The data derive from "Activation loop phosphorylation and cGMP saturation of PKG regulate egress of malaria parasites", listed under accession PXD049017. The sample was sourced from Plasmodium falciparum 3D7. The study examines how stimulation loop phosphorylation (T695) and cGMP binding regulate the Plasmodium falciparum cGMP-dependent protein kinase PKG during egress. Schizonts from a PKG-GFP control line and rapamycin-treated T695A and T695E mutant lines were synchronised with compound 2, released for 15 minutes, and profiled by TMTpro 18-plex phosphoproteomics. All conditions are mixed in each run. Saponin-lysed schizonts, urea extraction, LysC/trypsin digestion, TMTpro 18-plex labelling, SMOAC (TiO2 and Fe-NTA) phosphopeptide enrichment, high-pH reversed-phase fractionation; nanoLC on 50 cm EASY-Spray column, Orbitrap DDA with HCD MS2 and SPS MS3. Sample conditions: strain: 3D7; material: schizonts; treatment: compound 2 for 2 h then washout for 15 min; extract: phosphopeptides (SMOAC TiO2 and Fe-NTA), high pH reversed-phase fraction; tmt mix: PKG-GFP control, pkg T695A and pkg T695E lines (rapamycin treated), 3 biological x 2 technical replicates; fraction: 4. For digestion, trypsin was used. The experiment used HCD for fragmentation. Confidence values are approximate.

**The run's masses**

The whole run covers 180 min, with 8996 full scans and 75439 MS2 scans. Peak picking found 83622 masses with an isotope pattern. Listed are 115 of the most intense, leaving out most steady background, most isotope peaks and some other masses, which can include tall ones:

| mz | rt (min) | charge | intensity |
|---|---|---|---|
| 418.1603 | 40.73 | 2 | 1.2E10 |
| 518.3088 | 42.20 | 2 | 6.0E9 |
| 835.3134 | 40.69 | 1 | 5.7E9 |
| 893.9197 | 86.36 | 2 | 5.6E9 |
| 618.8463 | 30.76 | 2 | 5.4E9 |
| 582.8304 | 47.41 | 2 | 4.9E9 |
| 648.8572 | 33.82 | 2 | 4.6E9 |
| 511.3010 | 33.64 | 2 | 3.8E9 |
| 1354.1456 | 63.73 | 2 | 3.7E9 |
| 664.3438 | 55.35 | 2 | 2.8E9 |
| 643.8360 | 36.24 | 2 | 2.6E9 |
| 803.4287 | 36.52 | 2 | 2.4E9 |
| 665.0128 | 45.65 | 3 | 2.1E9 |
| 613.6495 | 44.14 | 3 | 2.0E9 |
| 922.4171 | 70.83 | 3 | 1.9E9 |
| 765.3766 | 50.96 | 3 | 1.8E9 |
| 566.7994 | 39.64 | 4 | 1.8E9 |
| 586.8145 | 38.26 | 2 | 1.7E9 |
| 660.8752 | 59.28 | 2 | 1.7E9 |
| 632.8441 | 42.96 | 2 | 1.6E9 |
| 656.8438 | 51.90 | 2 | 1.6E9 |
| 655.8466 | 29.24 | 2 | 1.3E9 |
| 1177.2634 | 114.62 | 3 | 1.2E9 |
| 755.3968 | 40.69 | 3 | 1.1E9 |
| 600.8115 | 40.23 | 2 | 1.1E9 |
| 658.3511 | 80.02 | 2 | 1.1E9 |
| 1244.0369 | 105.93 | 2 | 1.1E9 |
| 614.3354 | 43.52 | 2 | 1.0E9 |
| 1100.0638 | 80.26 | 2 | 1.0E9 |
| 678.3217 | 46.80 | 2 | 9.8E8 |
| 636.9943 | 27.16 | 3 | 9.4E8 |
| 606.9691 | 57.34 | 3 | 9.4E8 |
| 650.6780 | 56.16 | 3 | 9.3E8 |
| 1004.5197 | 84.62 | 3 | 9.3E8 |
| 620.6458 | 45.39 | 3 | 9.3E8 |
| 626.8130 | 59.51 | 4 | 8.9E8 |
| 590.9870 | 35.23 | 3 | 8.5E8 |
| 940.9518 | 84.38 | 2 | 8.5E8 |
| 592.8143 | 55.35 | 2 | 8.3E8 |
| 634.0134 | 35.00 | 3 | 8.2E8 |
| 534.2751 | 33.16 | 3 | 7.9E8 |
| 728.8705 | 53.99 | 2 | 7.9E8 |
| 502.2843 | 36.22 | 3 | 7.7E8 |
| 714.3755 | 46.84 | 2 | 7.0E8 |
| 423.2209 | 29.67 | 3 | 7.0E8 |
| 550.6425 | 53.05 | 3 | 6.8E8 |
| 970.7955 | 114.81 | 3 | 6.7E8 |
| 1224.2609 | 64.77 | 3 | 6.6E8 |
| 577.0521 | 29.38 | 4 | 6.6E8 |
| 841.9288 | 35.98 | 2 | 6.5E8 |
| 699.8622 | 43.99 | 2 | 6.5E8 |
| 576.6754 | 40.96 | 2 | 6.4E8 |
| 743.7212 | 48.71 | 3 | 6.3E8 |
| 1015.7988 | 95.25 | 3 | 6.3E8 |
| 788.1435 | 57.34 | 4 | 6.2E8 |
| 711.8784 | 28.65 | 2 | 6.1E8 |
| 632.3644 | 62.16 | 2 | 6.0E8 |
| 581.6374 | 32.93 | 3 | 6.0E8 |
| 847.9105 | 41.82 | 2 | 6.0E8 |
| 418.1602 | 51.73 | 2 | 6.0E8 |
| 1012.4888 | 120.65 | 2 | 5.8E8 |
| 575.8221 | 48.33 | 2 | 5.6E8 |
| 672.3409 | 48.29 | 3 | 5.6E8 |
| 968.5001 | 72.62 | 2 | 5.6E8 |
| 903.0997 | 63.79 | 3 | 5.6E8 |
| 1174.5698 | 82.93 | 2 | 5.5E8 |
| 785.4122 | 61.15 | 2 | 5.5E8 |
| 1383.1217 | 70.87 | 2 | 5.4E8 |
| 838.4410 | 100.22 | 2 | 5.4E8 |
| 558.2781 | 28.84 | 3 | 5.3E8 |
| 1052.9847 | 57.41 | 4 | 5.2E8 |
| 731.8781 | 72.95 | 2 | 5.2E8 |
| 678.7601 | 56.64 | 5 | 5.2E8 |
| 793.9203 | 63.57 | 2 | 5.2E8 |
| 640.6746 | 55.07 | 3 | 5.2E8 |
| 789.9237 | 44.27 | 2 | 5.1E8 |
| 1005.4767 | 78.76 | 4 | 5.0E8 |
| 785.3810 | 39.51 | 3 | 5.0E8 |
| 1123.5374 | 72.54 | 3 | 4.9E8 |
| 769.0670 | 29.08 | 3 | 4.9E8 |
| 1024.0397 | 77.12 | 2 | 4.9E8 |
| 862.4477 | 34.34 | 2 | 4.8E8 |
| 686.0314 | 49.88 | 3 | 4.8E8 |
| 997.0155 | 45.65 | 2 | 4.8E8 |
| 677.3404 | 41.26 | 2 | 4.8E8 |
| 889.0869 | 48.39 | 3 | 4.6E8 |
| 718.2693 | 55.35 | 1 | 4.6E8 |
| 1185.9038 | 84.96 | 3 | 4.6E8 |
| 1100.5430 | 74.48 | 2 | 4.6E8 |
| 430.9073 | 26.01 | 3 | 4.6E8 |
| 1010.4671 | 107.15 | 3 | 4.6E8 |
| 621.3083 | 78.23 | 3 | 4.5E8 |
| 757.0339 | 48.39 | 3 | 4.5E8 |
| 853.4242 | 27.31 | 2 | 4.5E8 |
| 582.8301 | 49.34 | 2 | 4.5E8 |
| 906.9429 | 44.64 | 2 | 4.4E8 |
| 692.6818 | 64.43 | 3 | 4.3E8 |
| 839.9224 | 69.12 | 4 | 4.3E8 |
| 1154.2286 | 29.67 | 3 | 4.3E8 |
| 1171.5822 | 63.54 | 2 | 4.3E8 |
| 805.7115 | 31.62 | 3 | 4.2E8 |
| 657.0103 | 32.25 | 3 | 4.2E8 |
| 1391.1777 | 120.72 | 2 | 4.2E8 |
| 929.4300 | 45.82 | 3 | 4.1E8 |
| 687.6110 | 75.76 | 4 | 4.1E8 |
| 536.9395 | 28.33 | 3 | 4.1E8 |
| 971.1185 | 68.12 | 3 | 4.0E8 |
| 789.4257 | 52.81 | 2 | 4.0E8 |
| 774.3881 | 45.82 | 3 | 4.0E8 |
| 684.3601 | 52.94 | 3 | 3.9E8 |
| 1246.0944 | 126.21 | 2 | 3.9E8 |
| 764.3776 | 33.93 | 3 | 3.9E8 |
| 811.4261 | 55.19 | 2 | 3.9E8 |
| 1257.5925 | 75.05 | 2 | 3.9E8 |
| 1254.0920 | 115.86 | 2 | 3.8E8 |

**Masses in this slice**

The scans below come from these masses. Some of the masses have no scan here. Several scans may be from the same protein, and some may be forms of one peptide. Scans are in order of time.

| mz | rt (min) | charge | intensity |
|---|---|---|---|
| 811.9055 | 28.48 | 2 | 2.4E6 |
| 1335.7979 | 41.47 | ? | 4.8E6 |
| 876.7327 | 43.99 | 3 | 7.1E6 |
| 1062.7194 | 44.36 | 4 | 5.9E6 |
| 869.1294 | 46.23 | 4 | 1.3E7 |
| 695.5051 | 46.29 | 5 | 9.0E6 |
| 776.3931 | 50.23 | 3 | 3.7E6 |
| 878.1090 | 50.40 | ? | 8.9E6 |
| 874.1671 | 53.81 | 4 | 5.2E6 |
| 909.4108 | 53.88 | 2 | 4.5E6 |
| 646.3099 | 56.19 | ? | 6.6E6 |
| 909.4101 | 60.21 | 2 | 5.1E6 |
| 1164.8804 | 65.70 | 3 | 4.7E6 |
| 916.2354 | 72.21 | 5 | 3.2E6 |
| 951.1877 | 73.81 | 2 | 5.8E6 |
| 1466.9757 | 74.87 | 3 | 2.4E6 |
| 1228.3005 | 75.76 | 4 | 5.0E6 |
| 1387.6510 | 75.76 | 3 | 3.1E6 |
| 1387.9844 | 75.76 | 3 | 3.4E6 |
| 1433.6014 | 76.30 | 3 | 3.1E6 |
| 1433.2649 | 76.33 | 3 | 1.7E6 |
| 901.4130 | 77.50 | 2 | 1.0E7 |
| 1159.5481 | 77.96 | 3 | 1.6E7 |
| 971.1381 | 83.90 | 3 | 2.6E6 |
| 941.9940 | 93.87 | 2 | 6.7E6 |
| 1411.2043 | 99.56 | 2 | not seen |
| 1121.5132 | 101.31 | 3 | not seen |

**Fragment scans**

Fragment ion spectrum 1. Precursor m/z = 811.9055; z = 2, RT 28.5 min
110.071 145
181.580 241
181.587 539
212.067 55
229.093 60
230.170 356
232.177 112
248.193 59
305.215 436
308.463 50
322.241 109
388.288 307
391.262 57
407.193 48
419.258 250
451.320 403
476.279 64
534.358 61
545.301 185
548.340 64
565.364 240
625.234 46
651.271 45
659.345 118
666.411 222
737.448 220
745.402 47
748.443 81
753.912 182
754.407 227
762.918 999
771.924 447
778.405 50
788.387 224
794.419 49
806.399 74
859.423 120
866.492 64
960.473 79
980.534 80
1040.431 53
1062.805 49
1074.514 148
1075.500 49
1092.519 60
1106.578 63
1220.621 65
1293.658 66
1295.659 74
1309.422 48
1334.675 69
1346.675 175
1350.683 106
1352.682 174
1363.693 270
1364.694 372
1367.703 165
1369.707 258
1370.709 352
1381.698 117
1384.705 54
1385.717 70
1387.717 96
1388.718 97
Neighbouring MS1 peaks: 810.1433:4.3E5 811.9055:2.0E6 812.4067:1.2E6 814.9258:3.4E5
Fragment assignments:
- whole tag, 305.215
- a1, 391.262
- b1, 419.258
- y1, 451.320
- b2, 476.279
- b3-H3PO4, 545.301
- y2-NH3, 548.340
- y2, 565.364
- b4-H3PO4, 659.345
- y3, 666.411
- y4, 737.448
- precursor-H3PO4^2, 762.918
- b5-H3PO4, 788.387
- b6-H3PO4, 859.423
- y5, 866.492
- b7-H3PO4, 960.473
- y6, 980.534
- b7-H2O, 1040.431
- b8-H3PO4, 1074.514
- y8-H3PO4, 1106.578
Potential peptides: {"[TMTpro]-NGS[Phospho]NEATNK[TMTpro]": "99%"}

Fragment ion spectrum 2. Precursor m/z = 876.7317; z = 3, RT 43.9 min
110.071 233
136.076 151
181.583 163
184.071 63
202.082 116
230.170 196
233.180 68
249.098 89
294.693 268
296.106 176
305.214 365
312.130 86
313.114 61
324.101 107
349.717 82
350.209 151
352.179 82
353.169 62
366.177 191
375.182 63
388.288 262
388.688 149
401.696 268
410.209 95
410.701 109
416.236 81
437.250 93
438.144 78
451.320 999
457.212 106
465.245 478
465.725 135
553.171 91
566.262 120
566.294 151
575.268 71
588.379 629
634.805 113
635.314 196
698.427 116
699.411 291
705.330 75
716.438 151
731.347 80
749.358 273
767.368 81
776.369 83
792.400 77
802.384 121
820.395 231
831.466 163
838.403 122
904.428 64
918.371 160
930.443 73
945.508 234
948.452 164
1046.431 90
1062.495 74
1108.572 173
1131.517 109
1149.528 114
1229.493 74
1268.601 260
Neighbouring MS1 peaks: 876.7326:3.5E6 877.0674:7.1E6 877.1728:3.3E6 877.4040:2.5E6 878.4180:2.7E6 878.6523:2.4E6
Fragment assignments:
- immonium H, 110.071
- immonium Y, 136.076
- NS-H2O internal, 184.071
- NS internal, 202.082
- y2^2, 294.693
- C[Carbamidomethyl]Y-CO internal, 296.106
- whole tag, 305.214
- C[Carbamidomethyl]Y internal, 324.101
- y3-NH3^2, 350.209
- y4^2, 416.236
- a1, 437.250
- C[Carbamidomethyl]YN internal, 438.144
- y1, 451.320
- b1, 465.245
- C[Carbamidomethyl]YND internal, 553.171
- b2, 566.294
- y2, 588.379
- y7^2, 634.805
- b3-H3PO4, 635.314
- y3-H2O, 698.427
- y3-NH3, 699.411
- y3, 716.438
- b4-H3PO4, 749.358
- b5-H3PO4, 820.395
- y4, 831.466
- b5, 918.371
- y5, 945.508
- y13^2, 948.452
- b6, 1046.431
- b7-H3PO4, 1062.495
- y6, 1108.572
- b8-H3PO4, 1149.528
- b8-H2O, 1229.493
- y7, 1268.601
Potential peptides: {"[TMTpro]-C[Carbamidomethyl]TS[Phospho]NAQNSIC[Carbamidomethyl]YNDQHK[TMTpro]": "99%"}

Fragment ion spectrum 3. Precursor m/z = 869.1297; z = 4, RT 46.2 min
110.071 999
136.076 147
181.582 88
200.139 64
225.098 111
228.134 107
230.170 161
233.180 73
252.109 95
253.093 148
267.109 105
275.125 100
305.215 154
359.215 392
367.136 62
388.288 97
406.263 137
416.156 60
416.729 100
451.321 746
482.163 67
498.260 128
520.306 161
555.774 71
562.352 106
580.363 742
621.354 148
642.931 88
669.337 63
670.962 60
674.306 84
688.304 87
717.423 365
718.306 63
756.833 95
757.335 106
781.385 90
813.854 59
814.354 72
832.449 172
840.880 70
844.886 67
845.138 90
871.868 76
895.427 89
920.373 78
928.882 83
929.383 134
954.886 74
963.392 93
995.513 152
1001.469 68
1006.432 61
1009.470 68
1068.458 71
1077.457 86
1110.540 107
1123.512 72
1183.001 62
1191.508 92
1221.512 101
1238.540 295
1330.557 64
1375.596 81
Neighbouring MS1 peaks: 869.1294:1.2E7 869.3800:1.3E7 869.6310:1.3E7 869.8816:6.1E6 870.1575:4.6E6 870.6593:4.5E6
Fragment assignments:
- immonium H, 110.071
- immonium Y, 136.076
- IN-CO internal, 200.139
- DH-CO internal, 225.098
- IN internal, 228.134
- HN internal, 252.109
- DH internal, 253.093
- HE internal, 267.109
- HH internal, 275.125
- whole tag, 305.215
- y3^2, 359.215
- NDH internal, 367.136
- b1, 406.263
- YDH internal, 416.156
- y4^2, 416.729
- y1, 451.321
- HNDD internal, 482.163
- y5^2, 498.260
- b2, 520.306
- y6^2, 555.774
- y2-H2O, 562.352
- y2, 580.363
- b3, 621.354
- y8^2, 669.337
- b9^2, 688.304
- y3, 717.423
- b10^2, 756.833
- b10^2 isotope, 757.335
- b4, 781.385
- b11^2, 813.854
- b11^2 isotope, 814.354
- y4, 832.449
- b5, 895.427
- b13-NH3^2, 920.373
- b13^2, 928.882
- b13^2 isotope, 929.383
- b14-H3PO4^2, 963.392
- y5, 995.513
- b6, 1009.470
- y6, 1110.540
- b7, 1123.512
- b8-NH3, 1221.512
- b8, 1238.540
- b9, 1375.596
Potential peptides: {"[TMTpro]-TNTC[Carbamidomethyl]NNNDHHNDDS[Phospho]INLDYDHEK[TMTpro]": "99%"}

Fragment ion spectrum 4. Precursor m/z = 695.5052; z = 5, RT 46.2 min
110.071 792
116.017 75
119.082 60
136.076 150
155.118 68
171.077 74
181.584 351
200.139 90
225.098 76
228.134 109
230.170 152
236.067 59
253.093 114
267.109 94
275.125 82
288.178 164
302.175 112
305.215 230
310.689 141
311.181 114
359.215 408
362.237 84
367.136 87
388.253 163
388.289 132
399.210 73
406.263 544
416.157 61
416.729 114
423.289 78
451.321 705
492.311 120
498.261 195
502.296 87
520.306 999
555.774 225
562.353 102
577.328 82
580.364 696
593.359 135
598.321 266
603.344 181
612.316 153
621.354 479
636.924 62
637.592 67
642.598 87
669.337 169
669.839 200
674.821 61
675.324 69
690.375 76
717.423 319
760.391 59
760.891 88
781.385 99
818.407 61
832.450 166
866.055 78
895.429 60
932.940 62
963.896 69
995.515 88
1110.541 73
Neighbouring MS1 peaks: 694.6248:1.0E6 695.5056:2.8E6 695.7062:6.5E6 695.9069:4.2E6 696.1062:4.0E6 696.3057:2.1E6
Same neutral mass as scan 3, in a different charge state and at about the same time. The peaks in common include that scan's y3^2, y4, y4^2, y5, y5^2, y6, y6^2 and y8^2.
Fragment assignments:
- immonium H, 110.071
- immonium Y, 136.076
- IN-CO internal, 200.139
- DH-CO internal, 225.098
- IN internal, 228.134
- DH internal, 253.093
- HE internal, 267.109
- HH internal, 275.125
- whole tag, 305.215
- y3^2, 359.215
- NDH internal, 367.136
- b1, 406.263
- YDH internal, 416.157
- y4^2, 416.729
- y1, 451.321
- a2, 492.311
- y5^2, 498.261
- b2-H2O, 502.296
- b2, 520.306
- y6^2, 555.774
- y2-H2O, 562.353
- y2, 580.364
- a3, 593.359
- b3-H2O, 603.344
- y7^2, 612.316
- b3, 621.354
- y8^2, 669.337
- y8^2 isotope, 669.839
- y3, 717.423
- y10-H3PO4^2, 760.391
- y10-H3PO4^2 isotope, 760.891
- b4, 781.385
- y4, 832.450
- b5, 895.429
- y5, 995.515
- y6, 1110.541
Potential peptides: {"[TMTpro]-TNTC[Carbamidomethyl]NNNDHHNDDS[Phospho]INLDYDHEK[TMTpro]": "99%"}

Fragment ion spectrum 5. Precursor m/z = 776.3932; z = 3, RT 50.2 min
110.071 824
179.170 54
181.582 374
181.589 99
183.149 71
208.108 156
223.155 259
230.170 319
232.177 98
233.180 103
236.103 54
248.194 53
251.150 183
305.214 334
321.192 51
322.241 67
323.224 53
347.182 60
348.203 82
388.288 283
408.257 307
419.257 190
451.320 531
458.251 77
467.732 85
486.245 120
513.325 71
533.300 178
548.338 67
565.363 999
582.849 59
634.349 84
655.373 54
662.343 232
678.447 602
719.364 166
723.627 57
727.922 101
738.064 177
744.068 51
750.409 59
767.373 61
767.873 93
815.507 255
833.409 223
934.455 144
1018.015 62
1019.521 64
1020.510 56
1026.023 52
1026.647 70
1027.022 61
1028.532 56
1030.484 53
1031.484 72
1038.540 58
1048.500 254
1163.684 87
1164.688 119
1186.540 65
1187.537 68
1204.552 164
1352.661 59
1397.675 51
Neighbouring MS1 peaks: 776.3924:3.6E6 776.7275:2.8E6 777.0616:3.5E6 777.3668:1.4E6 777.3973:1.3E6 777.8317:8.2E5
Fragment assignments:
- immonium H, 110.071
- IH-CO internal, 223.155
- IH internal, 251.150
- whole tag, 305.214
- PIH internal, 348.203
- y4^2, 408.257
- b1, 419.257
- y1, 451.320
- y6^2, 513.325
- b2, 533.300
- y2-NH3, 548.338
- y2, 565.363
- a3, 634.349
- b3, 662.343
- y3, 678.447
- b4, 719.364
- y4, 815.507
- b5, 833.409
- b6, 934.455
- a7, 1020.510
- b7-H2O, 1030.484
- b7, 1048.500
- b9-H3PO4, 1204.552
Potential peptides: {"[TMTpro]-NNEGNTNSS[Phospho]PIHINK[TMTpro]": "85%", "[TMTpro]-NNEGNTNS[Phospho]SPIHINK[TMTpro]": "10%"}

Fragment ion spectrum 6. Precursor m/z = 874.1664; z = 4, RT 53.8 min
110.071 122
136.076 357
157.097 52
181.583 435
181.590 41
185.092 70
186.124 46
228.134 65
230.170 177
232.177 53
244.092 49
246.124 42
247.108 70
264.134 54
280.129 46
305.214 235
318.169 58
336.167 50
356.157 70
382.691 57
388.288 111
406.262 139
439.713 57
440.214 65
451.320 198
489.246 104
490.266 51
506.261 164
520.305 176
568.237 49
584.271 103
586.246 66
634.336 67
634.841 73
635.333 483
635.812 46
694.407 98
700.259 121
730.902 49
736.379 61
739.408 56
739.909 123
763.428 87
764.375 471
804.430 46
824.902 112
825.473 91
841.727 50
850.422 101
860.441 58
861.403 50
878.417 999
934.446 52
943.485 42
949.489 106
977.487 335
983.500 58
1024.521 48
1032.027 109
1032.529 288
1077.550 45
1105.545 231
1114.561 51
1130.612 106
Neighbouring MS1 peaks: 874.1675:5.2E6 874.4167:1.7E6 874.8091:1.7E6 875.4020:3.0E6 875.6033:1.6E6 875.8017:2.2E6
Fragment assignments:
- immonium H, 110.071
- immonium Y, 136.076
- PS-CO internal, 157.097
- PS internal, 185.092
- VQ internal, 228.134
- EN internal, 244.092
- whole tag, 305.214
- PSGN internal, 356.157
- b1, 406.262
- y1, 451.320
- b2, 520.305
- PSGNTE internal, 586.246
- b3, 635.333
- y3, 694.407
- a4, 736.379
- y4-H3PO4, 763.428
- b4, 764.375
- a5, 850.422
- y4, 861.403
- b5, 878.417
- a6, 949.489
- b6, 977.487
- a7, 1077.550
- b7, 1105.545
Potential peptides: {"[TMTpro]-TNDENVQYPSGNTEPIHGIM[Oxidation]NS[Phospho]NEK[TMTpro] picked at isotope +1": "90%"}

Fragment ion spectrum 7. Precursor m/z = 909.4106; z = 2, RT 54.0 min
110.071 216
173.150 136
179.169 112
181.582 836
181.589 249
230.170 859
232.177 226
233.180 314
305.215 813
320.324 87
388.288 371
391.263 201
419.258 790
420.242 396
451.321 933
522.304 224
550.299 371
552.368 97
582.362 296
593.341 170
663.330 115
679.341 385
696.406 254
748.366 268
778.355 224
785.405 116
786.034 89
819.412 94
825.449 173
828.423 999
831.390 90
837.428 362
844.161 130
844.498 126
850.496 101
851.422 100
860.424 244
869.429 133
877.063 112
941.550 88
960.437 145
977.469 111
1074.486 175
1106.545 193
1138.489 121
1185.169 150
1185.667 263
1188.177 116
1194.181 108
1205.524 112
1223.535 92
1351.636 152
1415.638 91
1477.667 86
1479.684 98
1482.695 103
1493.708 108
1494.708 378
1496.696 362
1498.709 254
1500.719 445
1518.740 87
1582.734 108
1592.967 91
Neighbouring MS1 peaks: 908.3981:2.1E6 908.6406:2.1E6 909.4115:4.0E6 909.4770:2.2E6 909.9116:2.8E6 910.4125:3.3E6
Fragment assignments:
- whole tag, 305.215
- a1, 391.263
- b1, 419.258
- y1, 451.321
- a2, 522.304
- b2, 550.299
- y2, 582.362
- b3, 679.341
- y3, 696.406
- b4-H3PO4, 748.366
- y4, 825.449
- precursor-H3PO4^2, 860.424
- b7-H3PO4, 1138.489
Potential peptides: {"[TMTpro]-NMES[Phospho]M[Oxidation]ENMK[TMTpro]": "99%"}

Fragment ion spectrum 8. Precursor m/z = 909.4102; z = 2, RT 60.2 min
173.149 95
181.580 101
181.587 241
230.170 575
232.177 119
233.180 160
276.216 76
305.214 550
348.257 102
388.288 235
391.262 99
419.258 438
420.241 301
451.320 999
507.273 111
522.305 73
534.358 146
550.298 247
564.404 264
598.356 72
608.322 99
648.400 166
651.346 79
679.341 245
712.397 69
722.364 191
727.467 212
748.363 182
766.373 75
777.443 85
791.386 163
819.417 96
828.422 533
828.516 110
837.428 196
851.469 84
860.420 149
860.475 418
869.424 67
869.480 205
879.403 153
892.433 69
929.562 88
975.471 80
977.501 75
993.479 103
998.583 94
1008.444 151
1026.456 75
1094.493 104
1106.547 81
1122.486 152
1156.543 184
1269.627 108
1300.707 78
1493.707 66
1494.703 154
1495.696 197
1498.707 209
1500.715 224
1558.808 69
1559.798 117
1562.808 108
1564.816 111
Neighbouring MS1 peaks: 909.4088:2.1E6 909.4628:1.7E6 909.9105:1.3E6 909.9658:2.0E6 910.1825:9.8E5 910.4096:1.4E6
The same precursor as scan 7, but 6 min later. A modification may sit on another residue here, which would move the fragments between the two sites. Recurring here: scan 7's b1, b2, b3 and y1.
Fragment assignments:
- whole tag, 305.214
- a1, 391.262
- b1, 419.258
- y1, 451.320
- a2, 522.305
- y2-CH4SO, 534.358
- b2, 550.298
- y2, 598.356
- y3-CH4SO, 648.400
- a3, 651.346
- b3, 679.341
- y3, 712.397
- b4-H3PO4, 748.363
- y4-CH4SO, 777.443
- precursor-H3PO4^2, 860.420
- b5-H3PO4, 879.403
- b6-H3PO4, 1008.444
- b7-H3PO4, 1122.486
Potential peptides: {"[TMTpro]-NMES[Phospho]MENM[Oxidation]K[TMTpro]": "99%"}

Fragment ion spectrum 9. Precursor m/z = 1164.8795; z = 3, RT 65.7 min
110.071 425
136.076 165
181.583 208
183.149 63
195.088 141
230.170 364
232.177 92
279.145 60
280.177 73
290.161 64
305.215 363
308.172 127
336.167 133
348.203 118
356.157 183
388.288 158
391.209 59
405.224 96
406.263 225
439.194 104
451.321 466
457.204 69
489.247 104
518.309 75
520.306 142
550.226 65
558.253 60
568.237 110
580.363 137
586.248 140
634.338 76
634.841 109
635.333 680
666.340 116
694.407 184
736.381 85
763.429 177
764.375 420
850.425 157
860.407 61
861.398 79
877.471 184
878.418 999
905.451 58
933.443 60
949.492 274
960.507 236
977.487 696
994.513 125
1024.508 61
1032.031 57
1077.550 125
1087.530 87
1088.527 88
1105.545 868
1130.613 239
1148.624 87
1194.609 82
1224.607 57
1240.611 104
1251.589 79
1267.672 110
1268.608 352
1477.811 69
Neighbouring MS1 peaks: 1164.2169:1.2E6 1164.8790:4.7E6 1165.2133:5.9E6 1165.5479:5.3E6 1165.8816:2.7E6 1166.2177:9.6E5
Fragment assignments:
- immonium H, 110.071
- immonium Y, 136.076
- HG internal, 195.088
- whole tag, 305.215
- IHG internal, 308.172
- PIH internal, 348.203
- PSGN internal, 356.157
- PIHG internal, 405.224
- b1, 406.263
- y1, 451.321
- PSGNT internal, 457.204
- PIHGI internal, 518.309
- b2, 520.306
- y2, 580.363
- PSGNTE internal, 586.248
- b3, 635.333
- y9-H3PO4^2, 666.340
- y3, 694.407
- a4, 736.381
- y4-H3PO4, 763.429
- b4, 764.375
- a5, 850.425
- b5-H2O, 860.407
- y4, 861.398
- y5-H3PO4, 877.471
- b5, 878.418
- a6, 949.492
- b6, 977.487
- y6-H3PO4, 1024.508
- a7, 1077.550
- b7-H2O, 1087.530
- b7-NH3, 1088.527
- b7, 1105.545
- y8-H3PO4, 1194.609
- a8, 1240.611
- b8-NH3, 1251.589
- b8, 1268.608
Potential peptides: {"[TMTpro]-TNDENVQYPSGNTEPIHGIM[Oxidation]NS[Phospho]NEK[TMTpro]": "99%"}

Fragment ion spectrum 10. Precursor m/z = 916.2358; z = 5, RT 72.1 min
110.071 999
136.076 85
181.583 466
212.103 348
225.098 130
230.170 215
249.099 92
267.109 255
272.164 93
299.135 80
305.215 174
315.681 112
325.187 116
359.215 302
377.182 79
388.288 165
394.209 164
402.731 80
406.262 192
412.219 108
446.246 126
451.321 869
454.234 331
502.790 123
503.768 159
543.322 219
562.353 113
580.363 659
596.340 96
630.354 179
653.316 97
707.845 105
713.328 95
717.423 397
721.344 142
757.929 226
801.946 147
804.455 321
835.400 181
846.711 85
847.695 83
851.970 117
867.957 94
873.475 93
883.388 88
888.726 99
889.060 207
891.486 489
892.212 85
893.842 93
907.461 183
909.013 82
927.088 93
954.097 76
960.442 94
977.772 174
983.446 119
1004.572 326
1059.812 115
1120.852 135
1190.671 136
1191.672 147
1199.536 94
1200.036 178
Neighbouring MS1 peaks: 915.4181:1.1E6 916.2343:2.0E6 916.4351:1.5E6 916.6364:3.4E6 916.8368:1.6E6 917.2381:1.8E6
Fragment assignments:
- immonium H, 110.071
- immonium Y, 136.076
- PN internal, 212.103
- HS internal, 225.098
- EH-H2O internal, 249.099
- EH internal, 267.109
- b2^2, 272.164
- SPN internal, 299.135
- whole tag, 305.215
- b3^2, 315.681
- PNI internal, 325.187
- y3^2, 359.215
- YNV internal, 377.182
- y4^2, 402.731
- b1, 406.262
- SPNI internal, 412.219
- y5^2, 446.246
- y1, 451.321
- b5^2, 454.234
- y6^2, 502.790
- b6^2, 503.768
- b2, 543.322
- y2-H2O, 562.353
- y2, 580.363
- b3, 630.354
- y3, 717.423
- b10-H3PO4^2, 721.344
- y11^2, 757.929
- y4, 804.455
- b12-H3PO4^2, 835.400
- y13^2, 851.970
- y5-H2O, 873.475
- y5, 891.486
- b5, 907.461
- y6, 1004.572
- y8, 1190.671
- y8 isotope, 1191.672
- b18-H3PO4^2, 1199.536
- b18-H3PO4^2 isotope, 1200.036
Potential peptides: {"[TMTpro]-THSYNVNS[Phospho]DHLDEQNNNEHELTSPNISVLSSHEK[TMTpro]": "99%"}

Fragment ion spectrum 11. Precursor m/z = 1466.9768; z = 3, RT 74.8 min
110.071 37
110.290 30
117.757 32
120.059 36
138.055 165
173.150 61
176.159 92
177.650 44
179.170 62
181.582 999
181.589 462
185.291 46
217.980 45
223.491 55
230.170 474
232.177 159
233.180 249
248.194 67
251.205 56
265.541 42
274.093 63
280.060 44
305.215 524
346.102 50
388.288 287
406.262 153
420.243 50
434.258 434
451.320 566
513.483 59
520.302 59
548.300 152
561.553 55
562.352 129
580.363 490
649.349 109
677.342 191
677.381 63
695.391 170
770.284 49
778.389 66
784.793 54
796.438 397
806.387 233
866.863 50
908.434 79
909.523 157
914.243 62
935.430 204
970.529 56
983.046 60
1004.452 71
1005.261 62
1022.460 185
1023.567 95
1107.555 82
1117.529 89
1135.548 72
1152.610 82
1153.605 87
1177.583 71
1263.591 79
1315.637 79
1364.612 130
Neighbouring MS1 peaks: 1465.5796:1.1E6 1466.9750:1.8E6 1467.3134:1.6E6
Fragment assignments:
- whole tag, 305.215
- a1, 406.262
- b1, 434.258
- y1, 451.320
- a2, 520.302
- b2, 548.300
- y2-H2O, 562.352
- y2, 580.363
- a3, 649.349
- b3, 677.342
- y3-H2O, 677.381
- y3, 695.391
- a4, 778.389
- y4, 796.438
- b4, 806.387
- y5, 909.523
- b5, 935.430
- b6-H2O, 1004.452
- b6, 1022.460
- y6, 1023.567
- a7, 1107.555
- b7-H2O, 1117.529
- b7, 1135.548
- y7, 1152.610
- y7 isotope, 1153.605
- b16^2, 1263.591
- b9, 1364.612
Potential peptides: {"[TMTpro]-ENEEESLNDQNENK[TMTpro]DEET[Phospho]S[Phospho]QDENITDEK[TMTpro] picked at isotope +1": "95%"}

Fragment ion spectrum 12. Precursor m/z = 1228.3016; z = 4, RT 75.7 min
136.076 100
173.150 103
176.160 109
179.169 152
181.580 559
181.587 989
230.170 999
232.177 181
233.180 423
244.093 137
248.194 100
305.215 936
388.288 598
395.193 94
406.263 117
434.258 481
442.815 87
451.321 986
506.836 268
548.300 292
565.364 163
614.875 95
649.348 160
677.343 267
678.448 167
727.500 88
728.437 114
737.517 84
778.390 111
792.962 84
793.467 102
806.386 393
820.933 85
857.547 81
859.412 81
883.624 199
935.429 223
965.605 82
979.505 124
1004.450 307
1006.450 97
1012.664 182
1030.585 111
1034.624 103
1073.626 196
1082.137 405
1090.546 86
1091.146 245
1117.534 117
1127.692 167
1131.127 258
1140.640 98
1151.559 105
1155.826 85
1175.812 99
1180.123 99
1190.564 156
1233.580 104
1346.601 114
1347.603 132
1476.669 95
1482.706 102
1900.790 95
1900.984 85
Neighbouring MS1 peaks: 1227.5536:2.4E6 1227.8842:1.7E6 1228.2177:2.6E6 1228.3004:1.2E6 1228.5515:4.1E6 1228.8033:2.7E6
Fragment assignments:
- whole tag, 305.215
- a1, 406.263
- b1, 434.258
- y1, 451.321
- y3^2, 506.836
- b2, 548.300
- y5^2, 614.875
- a3, 649.348
- b3, 677.343
- y7^2, 728.437
- a4, 778.390
- y8^2, 792.962
- y8^2 isotope, 793.467
- b4, 806.386
- y2, 883.624
- b5, 935.429
- b6-H3PO4, 1004.450
- y3, 1012.664
- b7-H3PO4, 1117.534
- y4, 1127.692
- b9-H3PO4, 1346.601
- b9-H3PO4 isotope, 1347.603
- y16-NH3^2, 1482.706
- b26-H3PO4^2, 1900.790
Potential peptides: {"[TMTpro]-ENEEES[Phospho]LNDQNENK[TMTpro]DEET[Phospho]S[Phospho]QDENITDEK[TMTpro]K[TMTpro]": "95%"}

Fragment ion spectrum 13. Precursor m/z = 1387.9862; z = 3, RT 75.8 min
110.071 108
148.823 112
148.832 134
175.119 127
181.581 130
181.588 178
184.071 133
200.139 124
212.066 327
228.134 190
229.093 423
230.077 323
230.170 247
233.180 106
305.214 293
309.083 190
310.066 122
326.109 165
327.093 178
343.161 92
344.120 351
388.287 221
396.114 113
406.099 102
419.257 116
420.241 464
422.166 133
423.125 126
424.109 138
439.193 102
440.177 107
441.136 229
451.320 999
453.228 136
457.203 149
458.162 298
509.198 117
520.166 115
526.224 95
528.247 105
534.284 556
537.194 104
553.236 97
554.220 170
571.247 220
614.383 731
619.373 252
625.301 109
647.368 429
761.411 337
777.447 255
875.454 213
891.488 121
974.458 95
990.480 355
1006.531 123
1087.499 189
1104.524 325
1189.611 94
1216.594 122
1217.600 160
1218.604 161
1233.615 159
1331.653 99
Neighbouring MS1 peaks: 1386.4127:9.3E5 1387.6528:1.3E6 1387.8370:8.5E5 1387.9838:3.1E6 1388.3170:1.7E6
Fragment assignments:
- NI-CO internal, 200.139
- NI internal, 228.134
- NN internal, 229.093
- ND internal, 230.077
- whole tag, 305.214
- DNI internal, 343.161
- NND internal, 344.120
- b1, 420.241
- y1, 451.320
- INND internal, 457.203
- NNDN internal, 458.162
- b2, 534.284
- y2, 614.383
- a3, 619.373
- b3, 647.368
- b4, 761.411
- y3, 777.447
- b5, 875.454
- y4, 891.488
- b6, 990.480
- b7-NH3, 1087.499
- b7, 1104.524
- a8, 1189.611
- y7-NH3, 1216.594
- b8, 1217.600
- b8 isotope, 1218.604
- y7, 1233.615
- b9, 1331.653
Potential peptides: {"[TMTpro]-DNINNDNINNDNINNDNINNDNINNNNYYK[TMTpro] picked at isotope +1": "65%"}

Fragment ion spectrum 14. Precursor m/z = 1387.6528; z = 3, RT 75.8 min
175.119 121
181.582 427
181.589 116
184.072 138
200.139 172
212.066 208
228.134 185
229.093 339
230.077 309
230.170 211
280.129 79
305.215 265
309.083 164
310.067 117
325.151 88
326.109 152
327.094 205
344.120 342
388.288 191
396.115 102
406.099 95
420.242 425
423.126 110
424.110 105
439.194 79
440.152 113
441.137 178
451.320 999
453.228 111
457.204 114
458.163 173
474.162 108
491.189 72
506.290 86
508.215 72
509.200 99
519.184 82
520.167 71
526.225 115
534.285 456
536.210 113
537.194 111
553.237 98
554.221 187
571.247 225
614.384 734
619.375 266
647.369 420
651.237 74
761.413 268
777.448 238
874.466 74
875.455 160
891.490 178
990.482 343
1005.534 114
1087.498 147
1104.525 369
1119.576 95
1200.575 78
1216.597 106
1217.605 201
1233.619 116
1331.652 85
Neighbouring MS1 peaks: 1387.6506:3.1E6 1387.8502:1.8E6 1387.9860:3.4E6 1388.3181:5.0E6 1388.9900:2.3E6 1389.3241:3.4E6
Fragment assignments:
- NI-CO internal, 200.139
- NI internal, 228.134
- NN internal, 229.093
- ND internal, 230.077
- whole tag, 305.215
- NND internal, 344.120
- b1, 420.242
- y1, 451.320
- INND internal, 457.204
- NNDN internal, 458.163
- a2, 506.290
- b2, 534.285
- y2, 614.384
- a3, 619.375
- b3, 647.369
- b4, 761.413
- y3, 777.448
- y4-NH3, 874.466
- b5, 875.455
- y4, 891.490
- b6, 990.482
- y5, 1005.534
- b7-NH3, 1087.498
- b7, 1104.525
- y6, 1119.576
- b8-NH3, 1200.575
- y7-NH3, 1216.597
- b8, 1217.605
- y7, 1233.619
- b9, 1331.652
Potential peptides: {"[TMTpro]-DNINNDNINNDNINNDNINNDNINNNNYYK[TMTpro]": "99%"}

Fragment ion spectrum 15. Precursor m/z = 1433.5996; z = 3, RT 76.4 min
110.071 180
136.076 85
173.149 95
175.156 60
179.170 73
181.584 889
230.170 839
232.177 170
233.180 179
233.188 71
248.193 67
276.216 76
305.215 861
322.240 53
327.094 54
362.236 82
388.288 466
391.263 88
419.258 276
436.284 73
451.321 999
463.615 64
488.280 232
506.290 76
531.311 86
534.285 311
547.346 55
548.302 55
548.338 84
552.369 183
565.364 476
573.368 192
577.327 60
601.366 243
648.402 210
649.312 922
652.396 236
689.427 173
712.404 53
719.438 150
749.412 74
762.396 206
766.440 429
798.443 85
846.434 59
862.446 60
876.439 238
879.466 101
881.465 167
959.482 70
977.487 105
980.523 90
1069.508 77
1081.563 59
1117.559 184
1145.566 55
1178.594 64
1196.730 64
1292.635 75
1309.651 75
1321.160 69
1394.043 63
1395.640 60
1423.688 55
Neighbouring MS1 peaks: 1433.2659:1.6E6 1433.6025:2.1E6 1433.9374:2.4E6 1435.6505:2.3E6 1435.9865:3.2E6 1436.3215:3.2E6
Fragment assignments:
- immonium Y, 136.076
- whole tag, 305.215
- a1, 391.263
- b1, 419.258
- y1, 451.321
- a2, 506.290
- b2, 534.285
- y2-NH3, 548.338
- y2, 565.364
- b3, 649.312
- y3, 652.396
- y4-NH3, 749.412
- b4, 762.396
- y4, 766.440
- b5, 876.439
- y5, 881.465
- b6-H2O, 959.482
- b6, 977.487
- y8-H3PO4, 1178.594
Potential peptides: {"[TMTpro]-NDDINTYS[Phospho]SC[Carbamidomethyl]K[TMTpro]DDMNNSDDEES[Phospho]VDNSNK[TMTpro] picked at isotope +1": "20%", "[TMTpro]-NDDINTYS[Phospho]S[Phospho]C[Carbamidomethyl]K[TMTpro]DDMNNSDDEESVDNSNK[TMTpro] picked at isotope +1": "10%", "[TMTpro]-NDDINTYSS[Phospho]C[Carbamidomethyl]K[TMTpro]DDMNNSDDEES[Phospho]VDNSNK[TMTpro] picked at isotope +1": "10%", "[TMTpro]-NDDINTY[Phospho]SSC[Carbamidomethyl]K[TMTpro]DDMNNSDDEES[Phospho]VDNSNK[TMTpro] picked at isotope +1": "10%"}

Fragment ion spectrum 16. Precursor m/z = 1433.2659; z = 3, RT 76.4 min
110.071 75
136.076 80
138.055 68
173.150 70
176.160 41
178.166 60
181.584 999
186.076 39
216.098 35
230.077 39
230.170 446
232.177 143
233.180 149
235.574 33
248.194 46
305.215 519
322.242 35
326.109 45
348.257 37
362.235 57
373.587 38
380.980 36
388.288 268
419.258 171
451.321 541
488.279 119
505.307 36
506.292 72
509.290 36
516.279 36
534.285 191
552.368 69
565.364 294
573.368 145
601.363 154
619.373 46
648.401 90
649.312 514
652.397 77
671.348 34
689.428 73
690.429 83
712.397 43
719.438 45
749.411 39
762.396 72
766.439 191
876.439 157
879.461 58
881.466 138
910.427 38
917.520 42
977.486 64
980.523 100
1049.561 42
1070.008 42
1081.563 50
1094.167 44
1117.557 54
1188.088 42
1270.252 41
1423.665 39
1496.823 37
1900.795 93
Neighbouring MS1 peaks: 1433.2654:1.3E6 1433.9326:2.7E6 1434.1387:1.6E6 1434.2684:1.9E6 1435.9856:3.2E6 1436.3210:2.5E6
Fragment assignments:
- immonium Y, 136.076
- whole tag, 305.215
- b1, 419.258
- y1, 451.321
- a2, 506.292
- b2-H2O, 516.279
- b2, 534.285
- y2, 565.364
- b3, 649.312
- y3, 652.397
- y4-NH3, 749.411
- b4, 762.396
- y4, 766.439
- b5, 876.439
- y5, 881.466
- b6, 977.486
- y7-H3PO4, 1049.561
Potential peptides: {"[TMTpro]-NDDINTYS[Phospho]SC[Carbamidomethyl]K[TMTpro]DDMNNSDDEES[Phospho]VDNSNK[TMTpro]": "25%", "[TMTpro]-NDDINTYSS[Phospho]C[Carbamidomethyl]K[TMTpro]DDMNNSDDEES[Phospho]VDNSNK[TMTpro]": "20%", "[TMTpro]-NDDINTYSSC[Carbamidomethyl]K[TMTpro]DDMNNS[Phospho]DDEES[Phospho]VDNSNK[TMTpro]": "20%", "[TMTpro]-NDDINTY[Phospho]SSC[Carbamidomethyl]K[TMTpro]DDMNNSDDEES[Phospho]VDNSNK[TMTpro]": "15%"}

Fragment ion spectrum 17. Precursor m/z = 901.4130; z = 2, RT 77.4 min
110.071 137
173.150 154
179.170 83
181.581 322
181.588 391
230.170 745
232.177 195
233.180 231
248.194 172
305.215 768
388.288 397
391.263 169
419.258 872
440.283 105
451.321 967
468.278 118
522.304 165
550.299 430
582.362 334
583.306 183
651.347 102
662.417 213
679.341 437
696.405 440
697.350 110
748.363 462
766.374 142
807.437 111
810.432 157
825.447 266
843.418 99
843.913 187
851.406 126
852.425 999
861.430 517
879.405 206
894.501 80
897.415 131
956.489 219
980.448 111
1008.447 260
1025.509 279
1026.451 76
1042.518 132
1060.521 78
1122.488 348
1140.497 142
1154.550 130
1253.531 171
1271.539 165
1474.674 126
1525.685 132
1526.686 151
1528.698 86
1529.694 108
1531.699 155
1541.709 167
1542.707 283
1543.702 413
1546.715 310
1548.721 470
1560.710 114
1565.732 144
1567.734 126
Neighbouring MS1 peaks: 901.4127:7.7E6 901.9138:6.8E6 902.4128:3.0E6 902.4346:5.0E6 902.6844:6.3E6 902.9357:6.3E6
Relative to scan 8, this peptide measures about 15.99 Da lighter. The peaks in common include that scan's b1, b2, b3 and y1. Shifted by that mass: scan 8's y2 to 582.362, y3 to 696.405.
Fragment assignments:
- whole tag, 305.215
- a1, 391.263
- b1, 419.258
- y1, 451.321
- a2, 522.304
- b2, 550.299
- y2, 582.362
- a3, 651.347
- b3, 679.341
- y3, 696.405
- b4-H3PO4, 748.363
- y4-H2O, 807.437
- y4, 825.447
- precursor-H3PO4^2, 852.425
- b5-H3PO4, 879.405
- y5, 956.489
- b6-H3PO4, 1008.447
- y6-H3PO4, 1025.509
- b7-H3PO4, 1122.488
- y7-H3PO4, 1154.550
- b8-H3PO4, 1253.531
Potential peptides: {"[TMTpro]-NMES[Phospho]MENMK[TMTpro]": "99%"}

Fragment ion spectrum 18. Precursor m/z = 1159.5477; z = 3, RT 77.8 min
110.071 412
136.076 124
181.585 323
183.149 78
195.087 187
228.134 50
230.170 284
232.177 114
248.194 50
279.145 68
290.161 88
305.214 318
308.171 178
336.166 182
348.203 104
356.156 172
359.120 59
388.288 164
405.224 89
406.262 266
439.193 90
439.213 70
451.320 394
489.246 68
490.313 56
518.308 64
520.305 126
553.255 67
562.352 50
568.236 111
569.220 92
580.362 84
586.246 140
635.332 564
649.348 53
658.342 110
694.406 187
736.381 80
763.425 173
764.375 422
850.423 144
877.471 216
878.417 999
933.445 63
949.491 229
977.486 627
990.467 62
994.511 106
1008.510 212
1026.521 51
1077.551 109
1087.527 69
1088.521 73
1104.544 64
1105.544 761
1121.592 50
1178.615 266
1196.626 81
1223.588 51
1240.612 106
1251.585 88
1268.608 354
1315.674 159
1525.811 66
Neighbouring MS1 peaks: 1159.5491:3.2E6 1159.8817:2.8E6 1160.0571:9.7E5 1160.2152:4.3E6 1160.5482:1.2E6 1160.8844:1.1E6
Compared with scan 9, this peptide measures about 16.00 Da lighter. Shared peaks include that scan's b4, b5, b6, b7, b8, y1, y2 and y3.
Fragment assignments:
- immonium H, 110.071
- immonium Y, 136.076
- HG internal, 195.087
- VQ internal, 228.134
- whole tag, 305.214
- IHG internal, 308.171
- PIH internal, 348.203
- PSGN internal, 356.156
- NDE internal, 359.120
- PIHG internal, 405.224
- b1, 406.262
- HGIM internal, 439.213
- y1, 451.320
- PIHGI internal, 518.308
- b2, 520.305
- y2-H2O, 562.352
- y2, 580.362
- PSGNTE internal, 586.246
- b3, 635.332
- PIHGIM internal, 649.348
- y9-H3PO4^2, 658.342
- y3, 694.406
- a4, 736.381
- y4-H3PO4, 763.425
- b4, 764.375
- a5, 850.423
- y5-H3PO4, 877.471
- b5, 878.417
- a6, 949.491
- b6, 977.486
- y6-H3PO4, 1008.510
- a7, 1077.551
- b7-H2O, 1087.527
- b7-NH3, 1088.521
- b7, 1105.544
- y7-H3PO4, 1121.592
- y8-H3PO4, 1178.615
- a8, 1240.612
- b8, 1268.608
- y9-H3PO4, 1315.674
- y11-H3PO4, 1525.811
Potential peptides: {"[TMTpro]-TNDENVQYPSGNTEPIHGIMNS[Phospho]NEK[TMTpro]": "99%"}

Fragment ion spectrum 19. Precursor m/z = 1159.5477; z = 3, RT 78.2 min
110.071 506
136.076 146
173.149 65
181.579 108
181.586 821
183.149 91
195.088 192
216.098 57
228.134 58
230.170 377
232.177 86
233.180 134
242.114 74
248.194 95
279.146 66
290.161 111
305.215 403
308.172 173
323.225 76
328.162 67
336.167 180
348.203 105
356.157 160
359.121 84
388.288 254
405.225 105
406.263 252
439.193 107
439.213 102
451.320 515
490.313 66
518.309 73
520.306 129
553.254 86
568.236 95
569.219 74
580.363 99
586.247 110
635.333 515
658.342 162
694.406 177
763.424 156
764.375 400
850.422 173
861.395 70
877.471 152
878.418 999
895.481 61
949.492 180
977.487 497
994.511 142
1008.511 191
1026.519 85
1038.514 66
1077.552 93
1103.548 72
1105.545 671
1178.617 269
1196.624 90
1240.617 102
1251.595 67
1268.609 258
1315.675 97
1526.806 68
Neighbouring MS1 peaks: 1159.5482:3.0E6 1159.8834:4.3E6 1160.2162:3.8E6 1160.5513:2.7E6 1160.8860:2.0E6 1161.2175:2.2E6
The same precursor as scan 18 and at about the same time. Recurring here: that scan's b4, b5, b6, b7, b8, y1, y2 and y3.
Fragment assignments:
- immonium H, 110.071
- immonium Y, 136.076
- HG internal, 195.088
- NT internal, 216.098
- VQ internal, 228.134
- PSG internal, 242.114
- whole tag, 305.215
- IHG internal, 308.172
- PIH internal, 348.203
- PSGN internal, 356.157
- NDE internal, 359.121
- PIHG internal, 405.225
- b1, 406.263
- HGIM internal, 439.213
- y1, 451.320
- PIHGI internal, 518.309
- b2, 520.306
- y2, 580.363
- PSGNTE internal, 586.247
- b3, 635.333
- y9-H3PO4^2, 658.342
- y3, 694.406
- y4-H3PO4, 763.424
- b4, 764.375
- a5, 850.422
- y5-H3PO4, 877.471
- b5, 878.418
- a6, 949.492
- b6, 977.487
- y6-H3PO4, 1008.511
- a7, 1077.552
- b7, 1105.545
- y8-H3PO4, 1178.617
- a8, 1240.617
- b20^2, 1251.595
- b8, 1268.609
- y9-H3PO4, 1315.675
Potential peptides: {"[TMTpro]-TNDENVQYPSGNTEPIHGIMNS[Phospho]NEK[TMTpro]": "99%"}

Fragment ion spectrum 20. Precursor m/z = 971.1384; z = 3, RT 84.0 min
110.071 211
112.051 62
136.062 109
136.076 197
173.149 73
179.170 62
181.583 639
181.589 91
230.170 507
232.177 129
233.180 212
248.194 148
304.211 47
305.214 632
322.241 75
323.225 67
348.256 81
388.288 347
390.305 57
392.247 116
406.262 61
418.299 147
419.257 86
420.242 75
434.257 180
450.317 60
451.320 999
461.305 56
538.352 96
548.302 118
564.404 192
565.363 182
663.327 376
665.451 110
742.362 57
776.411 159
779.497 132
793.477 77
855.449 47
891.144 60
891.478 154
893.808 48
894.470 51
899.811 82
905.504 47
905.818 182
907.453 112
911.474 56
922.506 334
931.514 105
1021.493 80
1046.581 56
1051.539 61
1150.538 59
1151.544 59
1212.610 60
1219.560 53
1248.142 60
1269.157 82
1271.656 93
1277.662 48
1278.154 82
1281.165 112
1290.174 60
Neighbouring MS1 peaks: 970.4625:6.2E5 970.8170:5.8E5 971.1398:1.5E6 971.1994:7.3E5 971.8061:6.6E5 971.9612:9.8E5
Fragment assignments:
- whole tag, 305.214
- a1, 406.262
- b1, 434.257
- y1, 451.320
- b2, 548.302
- y2, 564.404
- b3, 663.327
- y3, 665.451
- b4, 776.411
- y4, 779.497
- b5, 907.453
- b6, 1021.493
- b7, 1150.538
- b7 isotope, 1151.544
- b8-H3PO4, 1219.560
Potential peptides: {"[TMTpro]-ENDLMNES[Phospho]K[TMTpro]TS[Phospho]DNTIK[TMTpro]": "45%", "[TMTpro]-ENDLMNESK[TMTpro]T[Phospho]S[Phospho]DNTIK[TMTpro]": "25%", "[TMTpro]-ENDLMNES[Phospho]K[TMTpro]T[Phospho]SDNTIK[TMTpro]": "25%"}

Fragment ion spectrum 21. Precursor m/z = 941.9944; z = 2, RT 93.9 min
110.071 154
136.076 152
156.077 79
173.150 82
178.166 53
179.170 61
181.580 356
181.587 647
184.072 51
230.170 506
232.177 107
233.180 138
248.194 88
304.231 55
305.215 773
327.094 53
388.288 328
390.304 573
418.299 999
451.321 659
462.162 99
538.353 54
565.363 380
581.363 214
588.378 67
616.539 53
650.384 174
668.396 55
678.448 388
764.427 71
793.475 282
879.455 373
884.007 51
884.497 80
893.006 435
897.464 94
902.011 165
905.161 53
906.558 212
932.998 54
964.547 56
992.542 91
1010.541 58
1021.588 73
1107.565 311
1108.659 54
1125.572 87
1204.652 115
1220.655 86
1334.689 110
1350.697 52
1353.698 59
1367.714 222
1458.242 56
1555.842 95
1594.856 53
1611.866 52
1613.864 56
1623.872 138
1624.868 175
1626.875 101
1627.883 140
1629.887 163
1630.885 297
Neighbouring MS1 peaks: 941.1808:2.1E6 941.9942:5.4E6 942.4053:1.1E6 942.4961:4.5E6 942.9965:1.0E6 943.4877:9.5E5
Fragment assignments:
- immonium Y, 136.076
- whole tag, 305.215
- a1, 390.304
- b1, 418.299
- y1, 451.321
- y2, 565.363
- b2, 581.363
- b3-H3PO4, 650.384
- y3, 678.448
- b4-H3PO4, 764.427
- y4, 793.475
- b5-H3PO4, 879.455
- precursor-H3PO4^2, 893.006
- y5, 906.558
- precursor-H2O^2, 932.998
- b6-H3PO4, 992.542
- y6, 1021.588
- b7-H3PO4, 1107.565
- y8-H3PO4, 1204.652
- b8-H3PO4, 1220.655
- b9-H3PO4, 1334.689
- y9-H3PO4, 1367.714
Potential peptides: {"[TMTpro]-IYS[Phospho]NDIDLNK[TMTpro]": "99%"}

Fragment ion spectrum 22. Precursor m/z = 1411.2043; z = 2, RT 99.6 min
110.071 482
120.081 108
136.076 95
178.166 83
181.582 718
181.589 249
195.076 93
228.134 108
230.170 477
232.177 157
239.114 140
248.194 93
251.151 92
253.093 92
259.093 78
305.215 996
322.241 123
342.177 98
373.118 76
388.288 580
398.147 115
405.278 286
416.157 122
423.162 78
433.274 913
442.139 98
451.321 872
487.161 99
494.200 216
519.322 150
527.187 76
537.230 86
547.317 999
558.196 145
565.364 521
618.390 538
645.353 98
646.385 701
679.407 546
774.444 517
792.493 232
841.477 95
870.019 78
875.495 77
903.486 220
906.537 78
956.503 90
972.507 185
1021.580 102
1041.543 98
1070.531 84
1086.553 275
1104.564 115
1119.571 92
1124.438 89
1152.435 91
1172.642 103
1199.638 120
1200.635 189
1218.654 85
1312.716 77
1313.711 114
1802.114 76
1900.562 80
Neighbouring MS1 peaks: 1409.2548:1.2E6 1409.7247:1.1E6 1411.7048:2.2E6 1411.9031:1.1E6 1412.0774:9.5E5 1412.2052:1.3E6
Fragment assignments:
- immonium F, 120.081
- VQ internal, 228.134
- whole tag, 305.215
- NVQ internal, 342.177
- a1, 405.278
- b1, 433.274
- y1, 451.321
- a2, 519.322
- b2, 547.317
- y2, 565.364
- a3, 618.390
- b3, 646.385
- y3, 679.407
- b4, 774.444
- y4, 792.493
- a5, 875.495
- b5, 903.486
- y5, 906.537
- b6-H3PO4, 972.507
- b7-H3PO4, 1086.553
- b8-H3PO4, 1199.638
- b9-H3PO4, 1312.716
- b9-H3PO4 isotope, 1313.711
Potential peptides: {"[TMTpro]-QNVQES[Phospho]NILFEDNNLNNK[TMTpro]": "99%"}

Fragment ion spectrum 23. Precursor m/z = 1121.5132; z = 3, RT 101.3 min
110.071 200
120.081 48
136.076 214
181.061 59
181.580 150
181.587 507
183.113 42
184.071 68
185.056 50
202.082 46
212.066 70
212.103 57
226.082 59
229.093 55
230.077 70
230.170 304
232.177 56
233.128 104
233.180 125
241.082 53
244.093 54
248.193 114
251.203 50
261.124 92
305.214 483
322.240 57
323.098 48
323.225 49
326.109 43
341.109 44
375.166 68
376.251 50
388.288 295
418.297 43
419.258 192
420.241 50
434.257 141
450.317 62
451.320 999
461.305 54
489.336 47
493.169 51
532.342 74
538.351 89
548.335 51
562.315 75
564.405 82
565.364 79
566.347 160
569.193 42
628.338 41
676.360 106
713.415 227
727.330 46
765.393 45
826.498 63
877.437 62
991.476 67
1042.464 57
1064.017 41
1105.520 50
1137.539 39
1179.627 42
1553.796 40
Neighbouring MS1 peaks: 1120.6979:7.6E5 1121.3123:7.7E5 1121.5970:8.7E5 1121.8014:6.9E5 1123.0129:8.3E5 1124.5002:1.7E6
Fragment assignments:
- immonium F, 120.081
- immonium Y, 136.076
- whole tag, 305.214
- PYN internal, 375.166
- b1, 434.257
- y1, 451.320
- y2-H2O, 548.335
- b2, 562.315
- y2, 566.347
- b3, 676.360
- y3, 713.415
- y4, 826.498
- b5, 877.437
- b6, 991.476
- b7, 1105.520
Potential peptides: {"[TMTpro]-EQNSNNNQDNVMPYNS[Phospho]SNTLFDK[TMTpro] picked at isotope +1": "30%", "[TMTpro]-EQNSNNNQDNVMPYNSS[Phospho]NTLFDK[TMTpro] picked at isotope +1": "30%", "[TMTpro]-EQNSNNNQDNVMPYNSSNT[Phospho]LFDK[TMTpro] picked at isotope +1": "10%", "[TMTpro]-EQNSNNNQDNVMPY[Phospho]NSSNTLFDK[TMTpro] picked at isotope +1": "10%"}

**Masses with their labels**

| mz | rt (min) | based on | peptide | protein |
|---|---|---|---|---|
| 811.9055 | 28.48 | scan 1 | [TMTpro]-NGS[Phospho]NEATNK[TMTpro] | Uncharacterized protein (Q8IL70) |
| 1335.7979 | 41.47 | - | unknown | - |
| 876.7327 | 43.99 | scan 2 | [TMTpro]-C[Carbamidomethyl]TS[Phospho]NAQNSIC[Carbamidomethyl]YNDQHK[TMTpro] | Uncharacterized protein (Q8IL70) |
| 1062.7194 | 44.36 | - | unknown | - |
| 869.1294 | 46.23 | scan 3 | [TMTpro]-TNTC[Carbamidomethyl]NNNDHHNDDS[Phospho]INLDYDHEK[TMTpro] | RNA lariat debranching enzyme, putative (A0A5K1K8J0) |
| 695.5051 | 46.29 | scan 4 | [TMTpro]-TNTC[Carbamidomethyl]NNNDHHNDDS[Phospho]INLDYDHEK[TMTpro] | RNA lariat debranching enzyme, putative (A0A5K1K8J0) |
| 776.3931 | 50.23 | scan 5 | [TMTpro]-NNEGNTNSS[Phospho]PIHINK[TMTpro] (site uncertain) | Uncharacterized protein (Q8IL70) |
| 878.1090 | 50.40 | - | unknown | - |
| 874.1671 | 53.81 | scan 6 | [TMTpro]-TNDENVQYPSGNTEPIHGIM[Oxidation]NS[Phospho]NEK[TMTpro] picked at isotope +1 | K Homology domain-containing protein (A0A5K1K8U0) |
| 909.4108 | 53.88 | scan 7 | [TMTpro]-NMES[Phospho]M[Oxidation]ENMK[TMTpro] | tRNA (adenine(58)-N(1))-methyltransferase non-catalytic subunit TRM6 (Q8I324) |
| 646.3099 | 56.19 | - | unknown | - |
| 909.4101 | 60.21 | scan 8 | [TMTpro]-NMES[Phospho]MENM[Oxidation]K[TMTpro] | tRNA (adenine(58)-N(1))-methyltransferase non-catalytic subunit TRM6 (Q8I324) |
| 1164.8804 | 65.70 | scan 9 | [TMTpro]-TNDENVQYPSGNTEPIHGIM[Oxidation]NS[Phospho]NEK[TMTpro] | K Homology domain-containing protein (A0A5K1K8U0) |
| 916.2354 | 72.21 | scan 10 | [TMTpro]-THSYNVNS[Phospho]DHLDEQNNNEHELTSPNISVLSSHEK[TMTpro] | tRNA (adenine(58)-N(1))-methyltransferase non-catalytic subunit TRM6 (Q8I324) |
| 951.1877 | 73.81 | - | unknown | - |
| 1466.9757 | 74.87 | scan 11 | [TMTpro]-ENEEESLNDQNENK[TMTpro]DEET[Phospho]S[Phospho]QDENITDEK[TMTpro] picked at isotope +1 | RNA lariat debranching enzyme, putative (A0A5K1K8J0) |
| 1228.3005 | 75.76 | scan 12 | [TMTpro]-ENEEES[Phospho]LNDQNENK[TMTpro]DEET[Phospho]S[Phospho]QDENITDEK[TMTpro]K[TMTpro] | RNA lariat debranching enzyme, putative (A0A5K1K8J0) |
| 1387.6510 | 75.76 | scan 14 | [TMTpro]-DNINNDNINNDNINNDNINNDNINNNNYYK[TMTpro] | Uncharacterized protein (Q8IL70) |
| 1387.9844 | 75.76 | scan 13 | [TMTpro]-DNINNDNINNDNINNDNINNDNINNNNYYK[TMTpro] picked at isotope +1 (uncertain) | Uncharacterized protein (Q8IL70), if the peptide is right |
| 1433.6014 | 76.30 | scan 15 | [TMTpro]-NDDINTYS[Phospho]SC[Carbamidomethyl]K[TMTpro]DDMNNSDDEES[Phospho]VDNSNK[TMTpro] picked at isotope +1 (only a guess) | K Homology domain-containing protein (A0A5K1K8U0), if the peptide is right |
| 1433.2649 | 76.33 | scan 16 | [TMTpro]-NDDINTYS[Phospho]SC[Carbamidomethyl]K[TMTpro]DDMNNSDDEES[Phospho]VDNSNK[TMTpro] (only a guess) | K Homology domain-containing protein (A0A5K1K8U0), if the peptide is right |
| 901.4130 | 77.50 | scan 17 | [TMTpro]-NMES[Phospho]MENMK[TMTpro] | tRNA (adenine(58)-N(1))-methyltransferase non-catalytic subunit TRM6 (Q8I324) |
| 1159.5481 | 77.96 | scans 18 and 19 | [TMTpro]-TNDENVQYPSGNTEPIHGIMNS[Phospho]NEK[TMTpro] | K Homology domain-containing protein (A0A5K1K8U0) |
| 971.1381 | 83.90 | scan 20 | [TMTpro]-ENDLMNES[Phospho]K[TMTpro]TS[Phospho]DNTIK[TMTpro] (site uncertain) | Uncharacterized protein (Q8IL70) |
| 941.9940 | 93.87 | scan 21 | [TMTpro]-IYS[Phospho]NDIDLNK[TMTpro] | Uncharacterized protein (Q8IL70) |
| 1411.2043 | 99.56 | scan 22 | [TMTpro]-QNVQES[Phospho]NILFEDNNLNNK[TMTpro] | Uncharacterized protein (Q8IL70) |
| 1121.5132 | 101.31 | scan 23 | [TMTpro]-EQNSNNNQDNVMPYNS[Phospho]SNTLFDK[TMTpro] picked at isotope +1 (site uncertain) | Uncharacterized protein (Q8IL70) |

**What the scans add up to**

- Scans 1, 2, 5, 14, 20, 21, 22 and 23: 8 peptides of Uncharacterized protein (PF3D7_1440000, Q8IL70). These scans cover residues 118-147, 294-303, 415-429, 483-505, 826-841, 1032-1047, 1772-1780 and 1905-1922 of its 2204 residues. Scan 13 may belong here too.
- Scans 3, 4, 11 and 12: 3 peptides of RNA lariat debranching enzyme, putative (PF3D7_1340600, A0A5K1K8J0). These scans cover residues 312-334 and 414-442 of its 575 residues.
- Scans 7, 8, 10 and 17: 2 peptides of tRNA (adenine(58)-N(1))-methyltransferase non-catalytic subunit TRM6 (PF3D7_0912800, Q8I324). These scans cover residues 200-208 and 423-456 of its 616 residues.